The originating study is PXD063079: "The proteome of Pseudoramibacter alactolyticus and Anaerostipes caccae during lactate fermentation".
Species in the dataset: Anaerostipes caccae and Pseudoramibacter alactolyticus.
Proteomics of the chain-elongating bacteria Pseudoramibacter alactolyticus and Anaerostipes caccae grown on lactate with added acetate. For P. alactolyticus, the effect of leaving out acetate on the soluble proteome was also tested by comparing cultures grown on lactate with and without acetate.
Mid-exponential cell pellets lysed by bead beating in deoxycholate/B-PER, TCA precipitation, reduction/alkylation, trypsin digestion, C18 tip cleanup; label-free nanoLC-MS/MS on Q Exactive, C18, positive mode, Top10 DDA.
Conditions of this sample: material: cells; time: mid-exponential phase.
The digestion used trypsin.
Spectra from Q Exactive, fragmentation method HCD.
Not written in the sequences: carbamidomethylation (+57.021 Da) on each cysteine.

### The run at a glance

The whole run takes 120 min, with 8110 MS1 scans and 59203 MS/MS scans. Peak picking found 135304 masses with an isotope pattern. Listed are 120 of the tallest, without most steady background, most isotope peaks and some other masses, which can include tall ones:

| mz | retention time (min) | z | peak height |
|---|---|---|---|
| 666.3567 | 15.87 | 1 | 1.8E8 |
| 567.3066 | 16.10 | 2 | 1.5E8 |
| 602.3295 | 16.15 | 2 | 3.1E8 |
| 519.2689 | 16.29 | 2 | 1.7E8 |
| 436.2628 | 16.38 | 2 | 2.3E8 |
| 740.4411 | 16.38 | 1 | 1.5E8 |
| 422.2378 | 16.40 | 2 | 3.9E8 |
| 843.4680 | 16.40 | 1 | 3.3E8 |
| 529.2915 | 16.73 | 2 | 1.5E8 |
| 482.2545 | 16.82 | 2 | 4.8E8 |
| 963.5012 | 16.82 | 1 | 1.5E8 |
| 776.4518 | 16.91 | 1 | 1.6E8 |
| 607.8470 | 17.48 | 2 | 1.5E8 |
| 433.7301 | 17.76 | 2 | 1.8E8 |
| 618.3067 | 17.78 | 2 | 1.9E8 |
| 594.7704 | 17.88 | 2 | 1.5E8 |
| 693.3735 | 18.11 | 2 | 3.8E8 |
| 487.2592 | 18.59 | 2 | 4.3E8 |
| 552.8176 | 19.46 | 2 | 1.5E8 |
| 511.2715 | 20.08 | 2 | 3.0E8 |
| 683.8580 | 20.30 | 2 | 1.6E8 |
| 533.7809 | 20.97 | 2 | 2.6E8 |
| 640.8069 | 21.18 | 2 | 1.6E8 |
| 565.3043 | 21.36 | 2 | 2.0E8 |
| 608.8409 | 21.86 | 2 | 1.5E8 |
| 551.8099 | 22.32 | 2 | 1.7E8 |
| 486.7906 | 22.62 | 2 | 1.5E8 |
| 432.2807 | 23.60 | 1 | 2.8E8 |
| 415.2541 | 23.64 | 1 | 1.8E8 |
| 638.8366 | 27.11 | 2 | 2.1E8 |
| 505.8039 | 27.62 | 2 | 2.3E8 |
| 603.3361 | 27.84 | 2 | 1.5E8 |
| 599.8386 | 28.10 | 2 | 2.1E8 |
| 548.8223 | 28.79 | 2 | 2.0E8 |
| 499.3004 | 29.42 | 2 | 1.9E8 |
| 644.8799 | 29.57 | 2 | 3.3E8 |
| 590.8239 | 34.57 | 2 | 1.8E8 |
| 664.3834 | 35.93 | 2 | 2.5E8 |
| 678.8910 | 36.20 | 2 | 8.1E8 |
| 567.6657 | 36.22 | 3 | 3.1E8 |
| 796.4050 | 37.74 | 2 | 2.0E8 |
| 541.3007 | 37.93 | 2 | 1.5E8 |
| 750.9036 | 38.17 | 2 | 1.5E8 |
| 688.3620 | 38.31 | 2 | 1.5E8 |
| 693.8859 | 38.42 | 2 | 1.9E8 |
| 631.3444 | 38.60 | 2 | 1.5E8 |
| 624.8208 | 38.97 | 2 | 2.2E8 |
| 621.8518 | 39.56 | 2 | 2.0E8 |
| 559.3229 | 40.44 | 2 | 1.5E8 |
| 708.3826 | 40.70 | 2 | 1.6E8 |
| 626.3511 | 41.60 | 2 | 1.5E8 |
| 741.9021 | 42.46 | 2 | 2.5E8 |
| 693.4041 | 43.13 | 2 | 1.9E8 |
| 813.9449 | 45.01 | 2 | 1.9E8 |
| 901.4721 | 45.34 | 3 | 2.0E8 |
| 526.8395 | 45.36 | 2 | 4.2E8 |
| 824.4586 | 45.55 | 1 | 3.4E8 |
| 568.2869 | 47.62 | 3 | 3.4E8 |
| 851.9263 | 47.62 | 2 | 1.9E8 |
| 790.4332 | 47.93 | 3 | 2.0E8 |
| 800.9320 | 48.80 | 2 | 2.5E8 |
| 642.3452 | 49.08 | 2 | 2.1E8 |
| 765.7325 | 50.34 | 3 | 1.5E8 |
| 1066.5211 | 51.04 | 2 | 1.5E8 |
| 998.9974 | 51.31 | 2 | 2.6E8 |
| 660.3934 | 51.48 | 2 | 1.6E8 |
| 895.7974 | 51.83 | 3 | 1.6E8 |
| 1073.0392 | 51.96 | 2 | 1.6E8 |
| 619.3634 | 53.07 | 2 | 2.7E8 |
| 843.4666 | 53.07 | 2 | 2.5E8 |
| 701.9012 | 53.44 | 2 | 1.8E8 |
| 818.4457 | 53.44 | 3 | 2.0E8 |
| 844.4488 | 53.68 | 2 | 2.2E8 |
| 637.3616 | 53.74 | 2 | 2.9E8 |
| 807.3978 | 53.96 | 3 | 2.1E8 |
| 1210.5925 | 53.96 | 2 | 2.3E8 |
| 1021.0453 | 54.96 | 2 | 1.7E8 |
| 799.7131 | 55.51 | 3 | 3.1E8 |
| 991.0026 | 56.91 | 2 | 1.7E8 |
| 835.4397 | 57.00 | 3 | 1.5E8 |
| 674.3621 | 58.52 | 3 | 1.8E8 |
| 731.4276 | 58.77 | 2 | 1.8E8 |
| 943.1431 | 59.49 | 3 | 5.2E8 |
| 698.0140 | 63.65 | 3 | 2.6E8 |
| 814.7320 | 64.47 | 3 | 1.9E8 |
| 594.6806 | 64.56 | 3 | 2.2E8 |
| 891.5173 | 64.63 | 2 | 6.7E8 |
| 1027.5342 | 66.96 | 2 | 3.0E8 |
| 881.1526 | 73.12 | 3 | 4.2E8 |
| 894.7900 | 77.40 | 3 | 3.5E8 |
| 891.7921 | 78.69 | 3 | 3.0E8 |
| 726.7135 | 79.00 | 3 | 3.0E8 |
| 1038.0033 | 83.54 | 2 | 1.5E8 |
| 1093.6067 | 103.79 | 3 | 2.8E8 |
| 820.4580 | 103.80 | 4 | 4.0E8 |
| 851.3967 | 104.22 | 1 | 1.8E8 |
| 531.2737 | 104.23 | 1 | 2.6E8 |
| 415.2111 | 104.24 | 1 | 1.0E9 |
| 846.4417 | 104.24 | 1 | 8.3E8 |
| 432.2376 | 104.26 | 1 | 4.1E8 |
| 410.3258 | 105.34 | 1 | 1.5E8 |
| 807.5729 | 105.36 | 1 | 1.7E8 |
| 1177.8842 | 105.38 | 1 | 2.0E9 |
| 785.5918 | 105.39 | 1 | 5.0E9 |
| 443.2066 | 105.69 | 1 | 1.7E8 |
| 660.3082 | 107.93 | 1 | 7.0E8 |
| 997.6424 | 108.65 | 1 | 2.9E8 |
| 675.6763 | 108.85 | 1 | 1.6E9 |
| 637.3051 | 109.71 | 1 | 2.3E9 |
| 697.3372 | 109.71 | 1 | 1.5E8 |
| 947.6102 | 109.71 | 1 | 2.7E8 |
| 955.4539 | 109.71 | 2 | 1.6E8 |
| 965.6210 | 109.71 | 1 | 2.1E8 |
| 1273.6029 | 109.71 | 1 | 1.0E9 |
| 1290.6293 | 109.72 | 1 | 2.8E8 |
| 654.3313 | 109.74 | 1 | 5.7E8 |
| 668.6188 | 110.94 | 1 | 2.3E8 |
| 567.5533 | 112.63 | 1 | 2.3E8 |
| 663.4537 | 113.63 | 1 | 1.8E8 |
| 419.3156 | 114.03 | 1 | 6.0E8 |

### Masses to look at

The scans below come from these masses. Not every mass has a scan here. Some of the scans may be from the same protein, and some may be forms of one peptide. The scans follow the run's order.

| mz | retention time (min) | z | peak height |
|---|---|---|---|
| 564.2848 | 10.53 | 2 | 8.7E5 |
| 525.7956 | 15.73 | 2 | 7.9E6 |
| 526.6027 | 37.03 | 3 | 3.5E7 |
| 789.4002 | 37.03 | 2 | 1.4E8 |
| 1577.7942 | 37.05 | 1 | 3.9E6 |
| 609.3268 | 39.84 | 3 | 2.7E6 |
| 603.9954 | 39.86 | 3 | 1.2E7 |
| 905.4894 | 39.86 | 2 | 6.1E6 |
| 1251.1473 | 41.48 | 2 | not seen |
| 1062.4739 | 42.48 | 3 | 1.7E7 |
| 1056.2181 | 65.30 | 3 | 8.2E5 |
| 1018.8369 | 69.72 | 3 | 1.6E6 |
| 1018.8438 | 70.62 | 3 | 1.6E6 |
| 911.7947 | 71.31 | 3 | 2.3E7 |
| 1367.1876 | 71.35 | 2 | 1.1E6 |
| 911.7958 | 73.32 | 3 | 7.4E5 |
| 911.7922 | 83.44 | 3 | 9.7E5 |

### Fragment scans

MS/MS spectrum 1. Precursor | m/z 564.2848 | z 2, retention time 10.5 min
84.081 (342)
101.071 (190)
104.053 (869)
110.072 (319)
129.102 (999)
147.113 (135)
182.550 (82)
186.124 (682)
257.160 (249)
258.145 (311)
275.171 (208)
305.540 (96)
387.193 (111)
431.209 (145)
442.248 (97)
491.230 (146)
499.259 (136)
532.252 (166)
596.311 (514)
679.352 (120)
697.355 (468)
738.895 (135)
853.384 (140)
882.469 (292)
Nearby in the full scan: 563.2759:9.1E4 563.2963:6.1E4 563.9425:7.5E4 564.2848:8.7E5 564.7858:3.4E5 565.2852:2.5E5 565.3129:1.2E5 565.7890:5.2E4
What it could be: {"GGMGKTPSHQK": 0.99}
Protein: Pyruvate:ferredoxin oxidoreductase (nifJ, E6MEU9)
Identified fragments:
147.113	y1
275.171	y2
499.259	y4
596.311	y5
697.355	y6
882.469	y8
431.209	b5
532.252	b6
853.384	b9
491.230	b10 2+
129.102	y1-H2O
257.160	y2-H2O
258.145	y2-NH3
679.352	y6-H2O
186.124	internal GK
84.081	immonium K-NH3
101.071	immonium Q
104.053	immonium M
110.072	immonium H

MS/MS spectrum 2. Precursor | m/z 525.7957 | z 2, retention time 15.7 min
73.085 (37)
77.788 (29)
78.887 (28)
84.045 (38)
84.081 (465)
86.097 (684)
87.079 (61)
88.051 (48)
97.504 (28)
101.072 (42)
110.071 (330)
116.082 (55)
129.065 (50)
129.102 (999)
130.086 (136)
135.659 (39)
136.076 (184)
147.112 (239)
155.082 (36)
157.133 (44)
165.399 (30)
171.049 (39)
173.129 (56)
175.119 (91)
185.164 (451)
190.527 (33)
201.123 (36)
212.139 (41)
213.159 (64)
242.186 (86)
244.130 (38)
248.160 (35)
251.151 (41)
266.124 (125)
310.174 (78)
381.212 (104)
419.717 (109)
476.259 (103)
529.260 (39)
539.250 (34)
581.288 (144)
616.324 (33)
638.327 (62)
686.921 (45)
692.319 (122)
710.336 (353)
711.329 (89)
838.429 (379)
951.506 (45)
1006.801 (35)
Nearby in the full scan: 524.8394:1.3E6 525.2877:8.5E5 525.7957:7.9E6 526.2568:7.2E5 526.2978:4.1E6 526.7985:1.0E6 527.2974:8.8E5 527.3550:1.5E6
What it could be: {"VLKEAEAYK": 0.99}
Protein: Pyruvate:ferredoxin oxidoreductase (nifJ, E6MEU9)
Identified fragments:
147.112	y1
310.174	y2
381.212	y3
581.288	y5
710.336	y6
838.429	y7
419.717	y7 2+
951.506	y8
476.259	y8 2+
213.159	b2
129.102	y1-H2O
130.086	y1-NH3
692.319	y6-H2O
185.164	a2
242.186	internal LK
84.045	immonium E-H2O
84.081	immonium K-NH3
86.097	immonium L/I
136.076	immonium Y

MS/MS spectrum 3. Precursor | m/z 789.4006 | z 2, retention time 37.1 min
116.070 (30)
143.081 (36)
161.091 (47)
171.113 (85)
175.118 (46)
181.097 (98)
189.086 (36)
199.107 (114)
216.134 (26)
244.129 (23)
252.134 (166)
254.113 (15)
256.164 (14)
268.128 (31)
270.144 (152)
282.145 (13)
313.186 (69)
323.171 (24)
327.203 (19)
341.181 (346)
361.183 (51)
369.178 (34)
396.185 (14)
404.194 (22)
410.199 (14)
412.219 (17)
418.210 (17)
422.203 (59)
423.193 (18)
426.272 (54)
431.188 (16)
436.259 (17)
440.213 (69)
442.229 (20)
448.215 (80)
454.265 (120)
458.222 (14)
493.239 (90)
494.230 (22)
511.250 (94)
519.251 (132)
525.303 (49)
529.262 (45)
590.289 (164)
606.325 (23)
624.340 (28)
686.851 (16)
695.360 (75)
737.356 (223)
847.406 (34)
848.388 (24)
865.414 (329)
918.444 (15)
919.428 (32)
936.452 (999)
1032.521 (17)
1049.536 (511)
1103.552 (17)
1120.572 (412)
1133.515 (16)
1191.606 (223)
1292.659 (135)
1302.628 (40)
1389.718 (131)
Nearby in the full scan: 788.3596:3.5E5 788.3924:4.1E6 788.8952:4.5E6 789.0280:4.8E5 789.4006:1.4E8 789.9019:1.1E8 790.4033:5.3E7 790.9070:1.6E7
What it could be: {"STPTAAIAQFAASGER": 0.99}
Protein: Pyruvate:ferredoxin oxidoreductase (nifJ, E6MEU9)
Identified fragments:
175.118	y1
361.183	y3
448.215	y4
519.251	y5
590.289	y6
737.356	y7
865.414	y8
936.452	y9
1049.536	y10
1120.572	y11
1191.606	y12
1292.659	y13
1389.718	y14
695.360	y14 2+
189.086	b2
458.222	b5
529.262	b6
431.188	y4-NH3
847.406	y8-H2O
848.388	y8-NH3
918.444	y9-H2O
919.428	y9-NH3
1103.552	y11-NH3
686.851	y14-NH3 2+
268.128	b3-H2O
369.178	b4-H2O
440.213	b5-H2O
511.250	b6-H2O
624.340	b7-H2O
161.091	a2
143.081	internal AA
171.113	internal TP-CO
181.097	internal TP-H2O
199.107	internal TP
244.129	internal TAA
252.134	internal PTA-H2O
256.164	internal AAI
270.144	internal PTA
313.186	internal IAQ
327.203	internal AAIA
341.181	internal PTAA
418.210	internal AQFA
454.265	internal PTAAI
525.303	internal PTAAIA

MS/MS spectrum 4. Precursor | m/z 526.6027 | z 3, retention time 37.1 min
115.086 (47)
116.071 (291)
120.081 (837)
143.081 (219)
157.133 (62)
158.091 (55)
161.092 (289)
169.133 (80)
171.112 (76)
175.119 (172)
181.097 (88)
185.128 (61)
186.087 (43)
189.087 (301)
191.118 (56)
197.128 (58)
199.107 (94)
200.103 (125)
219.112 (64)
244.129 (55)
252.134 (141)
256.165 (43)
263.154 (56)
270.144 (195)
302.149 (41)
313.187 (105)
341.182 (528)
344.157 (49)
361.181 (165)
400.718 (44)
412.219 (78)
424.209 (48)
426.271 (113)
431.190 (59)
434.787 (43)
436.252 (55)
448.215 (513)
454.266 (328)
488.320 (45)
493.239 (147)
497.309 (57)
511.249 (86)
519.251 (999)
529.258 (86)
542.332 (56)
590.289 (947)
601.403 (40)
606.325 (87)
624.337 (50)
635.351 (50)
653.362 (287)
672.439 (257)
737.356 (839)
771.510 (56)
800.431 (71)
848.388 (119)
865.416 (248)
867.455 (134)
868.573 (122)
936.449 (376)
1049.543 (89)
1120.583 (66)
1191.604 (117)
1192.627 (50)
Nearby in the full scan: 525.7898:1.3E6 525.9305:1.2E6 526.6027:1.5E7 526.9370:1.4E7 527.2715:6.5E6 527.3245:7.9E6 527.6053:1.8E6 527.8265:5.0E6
The same neutral mass as scan 3, in a different charge state and at about the same time. Shared peaks include that scan's y5, y6, y7, y8, y9, y10, y11 and y12.
What it could be: {"STPTAAIAQFAASGER": 0.99}
Protein: Pyruvate:ferredoxin oxidoreductase (nifJ, E6MEU9)
Identified fragments:
175.119	y1
361.181	y3
181.097	y3 2+
448.215	y4
519.251	y5
590.289	y6
737.356	y7
865.416	y8
936.449	y9
1049.543	y10
1120.583	y11
1191.604	y12
189.087	b2
529.258	b6
158.091	y1-NH3
344.157	y3-NH3
431.190	y4-NH3
848.388	y8-NH3
424.209	y8-H2O 2+
511.249	b6-H2O
624.337	b7-H2O
161.092	a2
115.086	internal AA-CO
143.081	internal AA
157.133	internal AI-CO
171.112	internal TP-CO
185.128	internal AI
191.118	internal FA-CO
199.107	internal TP
200.103	internal AQ
219.112	internal FA
244.129	internal TAA
252.134	internal PTA-H2O
256.165	internal AAI
270.144	internal PTA
313.187	internal IAQ
341.182	internal PTAA
454.266	internal PTAAI
120.081	immonium F

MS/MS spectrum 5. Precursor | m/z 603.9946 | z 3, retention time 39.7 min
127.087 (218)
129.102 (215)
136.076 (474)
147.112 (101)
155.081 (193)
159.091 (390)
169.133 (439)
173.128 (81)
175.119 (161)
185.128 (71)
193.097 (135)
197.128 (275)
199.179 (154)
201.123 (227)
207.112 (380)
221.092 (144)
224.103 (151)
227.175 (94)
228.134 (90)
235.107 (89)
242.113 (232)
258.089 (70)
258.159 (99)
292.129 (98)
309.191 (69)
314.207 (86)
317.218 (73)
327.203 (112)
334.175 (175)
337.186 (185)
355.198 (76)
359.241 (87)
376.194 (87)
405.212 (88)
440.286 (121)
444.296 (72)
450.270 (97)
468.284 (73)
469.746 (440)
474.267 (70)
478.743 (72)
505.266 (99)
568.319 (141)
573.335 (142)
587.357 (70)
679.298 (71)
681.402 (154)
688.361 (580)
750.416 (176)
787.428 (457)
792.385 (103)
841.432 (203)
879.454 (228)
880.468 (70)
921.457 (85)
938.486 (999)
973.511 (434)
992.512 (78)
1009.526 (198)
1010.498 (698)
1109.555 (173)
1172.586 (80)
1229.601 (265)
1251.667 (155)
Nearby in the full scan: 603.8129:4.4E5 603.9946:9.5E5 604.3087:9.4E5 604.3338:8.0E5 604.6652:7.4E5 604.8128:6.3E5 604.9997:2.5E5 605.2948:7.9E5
What it could be: {"GPSLIIGYAPCINHGIK": 0.99}
Protein: Pyruvate:ferredoxin oxidoreductase (nifJ, E6MEU9)
Identified fragments:
147.112	y1
317.218	y3
568.319	y5
681.402	y6
841.432	y7
938.486	y8
469.746	y8 2+
1009.526	y9
505.266	y9 2+
1172.586	y10
1229.601	y11
155.081	b2
242.113	b3
355.198	b4
468.284	b5
129.102	y1-H2O
921.457	y8-NH3
224.103	b3-H2O
337.186	b4-H2O
450.270	b5-H2O
127.087	a2
327.203	a4
440.286	a5
292.129	internal GYA
314.207	internal SLI
334.175	internal IGY
405.212	internal IGYA
679.298	internal PCINHG
136.076	immonium Y

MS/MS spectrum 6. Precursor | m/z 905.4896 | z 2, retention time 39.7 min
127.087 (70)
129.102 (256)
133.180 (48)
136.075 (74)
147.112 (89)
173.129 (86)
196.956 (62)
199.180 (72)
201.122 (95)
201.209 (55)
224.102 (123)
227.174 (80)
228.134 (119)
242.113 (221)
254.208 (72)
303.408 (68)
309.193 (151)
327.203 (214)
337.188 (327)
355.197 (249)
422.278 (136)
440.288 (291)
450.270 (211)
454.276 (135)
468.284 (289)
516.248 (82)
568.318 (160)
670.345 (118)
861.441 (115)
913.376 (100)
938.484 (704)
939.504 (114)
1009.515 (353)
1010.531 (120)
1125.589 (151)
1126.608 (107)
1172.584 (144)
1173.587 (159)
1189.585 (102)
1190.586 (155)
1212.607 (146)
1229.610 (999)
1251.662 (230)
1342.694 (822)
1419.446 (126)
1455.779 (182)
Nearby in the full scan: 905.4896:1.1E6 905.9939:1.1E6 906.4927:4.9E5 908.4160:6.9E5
The same neutral mass as scan 5, at another charge and at about the same time. Shared peaks include scan 5's b4, b5, y1, y5, y8, y9, y10 and y11.
What it could be: {"GPSLIIGYAPCINHGIK": 0.99}
Protein: Pyruvate:ferredoxin oxidoreductase (nifJ, E6MEU9)
Identified fragments:
147.112	y1
454.276	y4
568.318	y5
938.484	y8
1009.515	y9
1172.584	y10
1229.610	y11
1342.694	y12
1455.779	y13
242.113	b3
355.197	b4
468.284	b5
129.102	y1-H2O
224.102	b3-H2O
337.188	b4-H2O
450.270	b5-H2O
127.087	a2
327.203	a4
440.288	a5
173.129	internal SL-CO
199.180	internal LI-CO
201.122	internal SL
227.174	internal LI
228.134	internal IN
136.075	immonium Y
1173.587	y10 M+1

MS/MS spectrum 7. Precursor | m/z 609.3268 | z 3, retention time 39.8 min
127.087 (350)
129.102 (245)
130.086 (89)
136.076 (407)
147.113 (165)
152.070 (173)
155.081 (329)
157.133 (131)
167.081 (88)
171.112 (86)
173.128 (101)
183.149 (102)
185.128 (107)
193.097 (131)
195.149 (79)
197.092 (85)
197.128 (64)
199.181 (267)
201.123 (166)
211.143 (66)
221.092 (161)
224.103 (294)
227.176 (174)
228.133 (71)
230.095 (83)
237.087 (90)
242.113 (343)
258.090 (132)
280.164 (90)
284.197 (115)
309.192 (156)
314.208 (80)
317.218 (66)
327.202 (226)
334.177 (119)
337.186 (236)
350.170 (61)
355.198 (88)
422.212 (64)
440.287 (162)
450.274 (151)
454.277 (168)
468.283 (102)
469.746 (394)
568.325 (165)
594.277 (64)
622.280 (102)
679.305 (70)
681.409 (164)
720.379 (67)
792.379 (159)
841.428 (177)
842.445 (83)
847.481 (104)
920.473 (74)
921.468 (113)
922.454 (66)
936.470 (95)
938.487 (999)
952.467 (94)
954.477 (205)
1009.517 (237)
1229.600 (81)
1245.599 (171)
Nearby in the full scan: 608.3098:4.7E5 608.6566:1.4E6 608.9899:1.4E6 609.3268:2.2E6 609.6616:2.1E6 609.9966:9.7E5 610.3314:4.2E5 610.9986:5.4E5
What it could be: no confident match

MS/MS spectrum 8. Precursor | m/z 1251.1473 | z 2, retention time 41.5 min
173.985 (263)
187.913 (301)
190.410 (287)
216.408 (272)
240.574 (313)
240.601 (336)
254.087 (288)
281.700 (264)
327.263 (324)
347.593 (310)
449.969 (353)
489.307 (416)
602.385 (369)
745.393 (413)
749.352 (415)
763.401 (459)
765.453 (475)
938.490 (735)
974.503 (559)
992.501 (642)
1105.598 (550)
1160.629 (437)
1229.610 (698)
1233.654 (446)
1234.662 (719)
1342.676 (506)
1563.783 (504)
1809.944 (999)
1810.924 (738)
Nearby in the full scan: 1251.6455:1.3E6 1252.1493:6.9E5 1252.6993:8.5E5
Against scan 6, the neutral mass is about 691.32 Da heavier. Recurring here: that scan's y8, y11 and y12.
What it could be: {"EAEAYKGPSLIIGYAPCINHGIK": 0.60}
Protein: Pyruvate:ferredoxin oxidoreductase (nifJ, E6MEU9), if the peptide is right
Identified fragments:
938.490	y8
1229.610	y11
1342.676	y12
1809.944	y17
749.352	b7
1563.783	b15
992.501	y9-NH3

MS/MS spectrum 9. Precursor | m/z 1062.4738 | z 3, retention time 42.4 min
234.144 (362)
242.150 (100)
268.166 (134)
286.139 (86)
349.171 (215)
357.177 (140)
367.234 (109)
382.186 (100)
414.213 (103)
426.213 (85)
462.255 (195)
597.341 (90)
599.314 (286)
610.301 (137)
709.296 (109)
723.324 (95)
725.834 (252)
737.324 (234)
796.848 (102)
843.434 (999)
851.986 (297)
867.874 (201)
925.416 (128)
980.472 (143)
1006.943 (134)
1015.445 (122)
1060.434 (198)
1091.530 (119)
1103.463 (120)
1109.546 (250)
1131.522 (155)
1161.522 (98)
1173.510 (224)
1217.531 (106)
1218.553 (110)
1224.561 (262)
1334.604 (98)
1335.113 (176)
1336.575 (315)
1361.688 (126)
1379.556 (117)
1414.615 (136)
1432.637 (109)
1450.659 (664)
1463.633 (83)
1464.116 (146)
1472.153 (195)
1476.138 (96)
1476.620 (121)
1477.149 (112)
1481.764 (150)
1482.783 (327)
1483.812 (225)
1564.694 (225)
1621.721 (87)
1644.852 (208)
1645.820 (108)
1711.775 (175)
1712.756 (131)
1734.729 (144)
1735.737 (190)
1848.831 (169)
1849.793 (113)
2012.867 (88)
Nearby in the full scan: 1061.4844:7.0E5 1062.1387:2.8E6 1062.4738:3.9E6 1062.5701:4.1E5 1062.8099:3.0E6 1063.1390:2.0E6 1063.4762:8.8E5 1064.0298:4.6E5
What it could be: {"AAVDCGYWHLYHFNPEDEHPFHLDSK picked at isotope +1": 0.99}
Protein: Pyruvate:ferredoxin oxidoreductase (nifJ, E6MEU9)
Identified fragments:
234.144	y2
349.171	y3
462.255	y4
599.314	y5
843.434	y7
1109.546	y9
1224.561	y10
1450.659	y12
725.834	y12 2+
1564.694	y13
1711.775	y14
1848.831	y15
1131.522	y18 2+
1334.604	y21 2+
1414.615	y22 2+
242.150	b3
357.177	b4
1060.434	b9
1173.510	b10
1336.575	b11
737.324	b12 2+
1734.729	b14
867.874	b14 2+
1476.138	b24 2+
1091.530	y9-H2O
1432.637	y12-H2O
1463.633	y23-NH3 2+
286.139	internal AVD
382.186	internal HPF
414.213	internal HLY
610.301	internal PFHLD
1335.113	y21 2+ M+1
1735.737	b14 M+1

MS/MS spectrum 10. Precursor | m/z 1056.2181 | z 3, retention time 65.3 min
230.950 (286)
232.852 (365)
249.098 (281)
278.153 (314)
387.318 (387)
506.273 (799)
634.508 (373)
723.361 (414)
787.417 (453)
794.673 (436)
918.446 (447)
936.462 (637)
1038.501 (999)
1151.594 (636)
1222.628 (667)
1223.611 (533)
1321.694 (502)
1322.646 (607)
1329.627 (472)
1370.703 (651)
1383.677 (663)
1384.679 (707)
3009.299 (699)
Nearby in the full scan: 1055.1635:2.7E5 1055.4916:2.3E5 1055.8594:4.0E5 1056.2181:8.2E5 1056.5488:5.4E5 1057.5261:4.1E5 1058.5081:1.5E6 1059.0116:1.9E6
What it could be: {"KDLGMIAATYGYVYVAQVAIGADKNQFMK picked at isotope +1": 0.60}
Protein: Pyruvate:ferredoxin oxidoreductase (nifJ, E6MEU9), if the peptide is right
Identified fragments:
278.153	y2
1038.501	y9
1151.594	y10
1222.628	y11
1321.694	y12
1383.677	b13
1384.679	b13 M+1

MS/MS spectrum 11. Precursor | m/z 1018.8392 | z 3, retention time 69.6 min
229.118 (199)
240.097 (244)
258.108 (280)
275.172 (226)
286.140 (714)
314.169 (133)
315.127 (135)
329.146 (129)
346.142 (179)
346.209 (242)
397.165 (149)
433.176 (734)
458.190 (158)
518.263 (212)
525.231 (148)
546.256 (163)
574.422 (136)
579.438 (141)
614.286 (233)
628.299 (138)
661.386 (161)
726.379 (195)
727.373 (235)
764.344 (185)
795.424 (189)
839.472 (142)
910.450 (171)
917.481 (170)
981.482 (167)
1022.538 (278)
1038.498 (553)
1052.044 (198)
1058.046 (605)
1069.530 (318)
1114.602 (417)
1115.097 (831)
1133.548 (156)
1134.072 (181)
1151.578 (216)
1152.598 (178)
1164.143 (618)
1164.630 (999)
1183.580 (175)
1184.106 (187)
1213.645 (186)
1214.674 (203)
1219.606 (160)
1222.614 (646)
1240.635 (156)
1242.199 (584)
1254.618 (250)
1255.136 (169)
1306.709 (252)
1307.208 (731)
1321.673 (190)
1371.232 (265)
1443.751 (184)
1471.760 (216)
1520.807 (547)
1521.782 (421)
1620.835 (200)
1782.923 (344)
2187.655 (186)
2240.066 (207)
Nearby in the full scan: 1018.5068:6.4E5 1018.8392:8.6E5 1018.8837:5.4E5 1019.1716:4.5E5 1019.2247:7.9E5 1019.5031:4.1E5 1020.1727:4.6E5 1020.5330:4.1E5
What it could be: {"DLGM(ox)IAATYGYVYVAQ(deam)VAIGADKNQFMK": 0.90}
Protein: Pyruvate:ferredoxin oxidoreductase (nifJ, E6MEU9)
Identified fragments:
795.424	y6
910.450	y7
981.482	y8
1038.498	y9
1151.578	y10
1222.614	y11
1321.673	y12
1521.782	y14
1620.835	y15
1052.044	y19 2+
1133.548	y20 2+
1184.106	y21 2+
1219.606	y22 2+
1255.136	y23 2+
229.118	b2
286.140	b3
433.176	b4
546.256	b5
518.263	a5

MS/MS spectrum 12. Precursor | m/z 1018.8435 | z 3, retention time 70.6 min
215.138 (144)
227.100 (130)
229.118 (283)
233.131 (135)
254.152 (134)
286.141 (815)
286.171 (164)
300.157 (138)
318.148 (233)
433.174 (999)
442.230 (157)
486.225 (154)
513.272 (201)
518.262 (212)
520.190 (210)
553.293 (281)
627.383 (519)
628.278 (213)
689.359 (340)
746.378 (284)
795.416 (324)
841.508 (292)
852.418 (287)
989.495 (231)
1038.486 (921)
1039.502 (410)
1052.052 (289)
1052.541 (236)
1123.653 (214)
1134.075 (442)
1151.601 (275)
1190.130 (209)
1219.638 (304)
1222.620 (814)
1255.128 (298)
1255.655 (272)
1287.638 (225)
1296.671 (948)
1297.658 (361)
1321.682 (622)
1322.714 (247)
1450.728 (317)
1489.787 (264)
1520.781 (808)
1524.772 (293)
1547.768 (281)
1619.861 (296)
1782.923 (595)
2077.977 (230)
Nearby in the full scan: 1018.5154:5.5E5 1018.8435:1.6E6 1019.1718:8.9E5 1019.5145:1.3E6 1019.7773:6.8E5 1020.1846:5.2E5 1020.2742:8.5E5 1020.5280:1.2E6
What it could be: {"DLGM(ox)IAATYGYVYVAQVAIGADKNQFMK picked at isotope +1": 0.90}
Protein: Pyruvate:ferredoxin oxidoreductase (nifJ, E6MEU9)
Identified fragments:
795.416	y6
1038.486	y9
1151.601	y10
1222.620	y11
1321.682	y12
1520.781	y14
1619.861	y15
1782.923	y16
229.118	b2
286.141	b3
433.174	b4
553.293	b6-CH4SO
318.148	internal LGM(ox)

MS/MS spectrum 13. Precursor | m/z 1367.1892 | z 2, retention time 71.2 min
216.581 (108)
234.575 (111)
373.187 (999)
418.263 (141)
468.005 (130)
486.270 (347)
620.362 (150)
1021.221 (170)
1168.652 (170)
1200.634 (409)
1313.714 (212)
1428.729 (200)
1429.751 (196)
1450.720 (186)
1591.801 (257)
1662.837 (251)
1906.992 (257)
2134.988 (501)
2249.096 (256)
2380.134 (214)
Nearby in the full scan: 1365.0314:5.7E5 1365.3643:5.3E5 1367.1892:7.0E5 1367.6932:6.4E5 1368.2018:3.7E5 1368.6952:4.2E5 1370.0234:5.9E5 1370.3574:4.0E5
What it could be: {"SVWIIGGDGWAYDIGFGGLDHVLASK": 0.90}
Protein: Pyruvate:ferredoxin oxidoreductase (nifJ, E6MEU9)
Identified fragments:
418.263	y4
1200.634	y12
1313.714	y13
1428.729	y14
1591.801	y15
1662.837	y16
2134.988	y21
373.187	b3
486.270	b4

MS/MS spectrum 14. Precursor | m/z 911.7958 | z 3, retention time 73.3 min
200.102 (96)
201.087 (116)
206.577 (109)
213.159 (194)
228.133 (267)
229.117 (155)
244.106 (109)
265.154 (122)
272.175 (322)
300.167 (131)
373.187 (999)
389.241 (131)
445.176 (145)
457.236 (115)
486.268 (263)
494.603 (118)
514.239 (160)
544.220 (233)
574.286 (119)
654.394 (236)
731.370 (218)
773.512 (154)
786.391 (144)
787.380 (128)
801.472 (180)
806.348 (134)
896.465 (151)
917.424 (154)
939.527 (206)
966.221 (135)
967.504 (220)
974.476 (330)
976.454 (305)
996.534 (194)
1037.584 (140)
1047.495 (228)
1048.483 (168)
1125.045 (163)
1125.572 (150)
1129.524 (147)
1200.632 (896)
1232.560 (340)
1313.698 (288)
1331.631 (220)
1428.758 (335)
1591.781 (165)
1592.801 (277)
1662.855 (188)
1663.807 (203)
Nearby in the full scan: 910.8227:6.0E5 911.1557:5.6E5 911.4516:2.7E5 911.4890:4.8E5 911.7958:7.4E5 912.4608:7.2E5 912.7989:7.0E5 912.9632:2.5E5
Same neutral mass as scan 13, in a different charge state, but 2 min later. Recurring here: that scan's b3, b4, y12, y13, y14, y15 and y16.
What it could be: {"SVWIIGGDGWAYDIGFGGLDHVLASK": 0.90}
Protein: Pyruvate:ferredoxin oxidoreductase (nifJ, E6MEU9)
Identified fragments:
654.394	y6
939.527	y9
996.534	y10
1200.632	y12
1313.698	y13
1428.758	y14
1591.781	y15
1662.855	y16
373.187	b3
486.268	b4
228.133	internal IGG

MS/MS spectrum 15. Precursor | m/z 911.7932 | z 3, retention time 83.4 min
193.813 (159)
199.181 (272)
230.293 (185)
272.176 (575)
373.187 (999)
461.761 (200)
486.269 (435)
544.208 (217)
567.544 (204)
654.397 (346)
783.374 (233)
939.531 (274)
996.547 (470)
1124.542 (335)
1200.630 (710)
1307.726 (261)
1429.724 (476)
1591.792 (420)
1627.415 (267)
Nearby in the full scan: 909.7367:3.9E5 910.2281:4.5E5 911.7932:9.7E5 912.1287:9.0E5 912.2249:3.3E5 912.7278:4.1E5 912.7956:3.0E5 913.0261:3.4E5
The same neutral mass as scan 13, at another charge, but 12 min later. The peaks in common include scan 13's b3, b4, y12 and y15.
What it could be: {"SVWIIGGDGWAYDIGFGGLDHVLASK": 0.90}
Protein: Pyruvate:ferredoxin oxidoreductase (nifJ, E6MEU9)
Identified fragments:
654.397	y6
939.531	y9
996.547	y10
1200.630	y12
1591.792	y15
1124.542	y22 2+
373.187	b3
486.269	b4
461.761	y9-NH3 2+

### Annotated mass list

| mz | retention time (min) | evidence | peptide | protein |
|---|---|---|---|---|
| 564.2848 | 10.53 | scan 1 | GGMGKTPSHQK | nifJ |
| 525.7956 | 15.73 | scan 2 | VLKEAEAYK | nifJ |
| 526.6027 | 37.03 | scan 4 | STPTAAIAQFAASGER | nifJ |
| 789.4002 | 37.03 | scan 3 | STPTAAIAQFAASGER | nifJ |
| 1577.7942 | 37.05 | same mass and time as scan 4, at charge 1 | STPTAAIAQFAASGER | nifJ |
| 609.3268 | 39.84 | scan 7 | not assigned | - |
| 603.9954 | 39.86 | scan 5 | GPSLIIGYAPCINHGIK | nifJ |
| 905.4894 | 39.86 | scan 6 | GPSLIIGYAPCINHGIK | nifJ |
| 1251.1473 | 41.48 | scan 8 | EAEAYKGPSLIIGYAPCINHGIK (uncertain) | nifJ, if the peptide is right |
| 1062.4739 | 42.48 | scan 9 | AAVDCGYWHLYHFNPEDEHPFHLDSK picked at isotope +1 | nifJ |
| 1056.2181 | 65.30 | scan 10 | KDLGMIAATYGYVYVAQVAIGADKNQFMK picked at isotope +1 (uncertain) | nifJ, if the peptide is right |
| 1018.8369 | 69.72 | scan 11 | DLGM(ox)IAATYGYVYVAQ(deam)VAIGADKNQFMK | nifJ |
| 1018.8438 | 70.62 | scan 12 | DLGM(ox)IAATYGYVYVAQVAIGADKNQFMK picked at isotope +1 | nifJ |
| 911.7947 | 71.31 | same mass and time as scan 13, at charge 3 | SVWIIGGDGWAYDIGFGGLDHVLASK | nifJ |
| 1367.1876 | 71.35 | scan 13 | SVWIIGGDGWAYDIGFGGLDHVLASK | nifJ |
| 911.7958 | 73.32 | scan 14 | SVWIIGGDGWAYDIGFGGLDHVLASK | nifJ |
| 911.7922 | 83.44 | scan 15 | SVWIIGGDGWAYDIGFGGLDHVLASK | nifJ |

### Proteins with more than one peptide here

- Scans 1, 2, 3, 4, 5, 6, 9, 11, 12, 13, 14 and 15: 7 peptides of Pyruvate:ferredoxin oxidoreductase (nifJ, E6MEU9). These scans cover residues 966-991, 1014-1029 and 1034-1124 of its 1175 residues. Scans 8 and 10 may belong here too.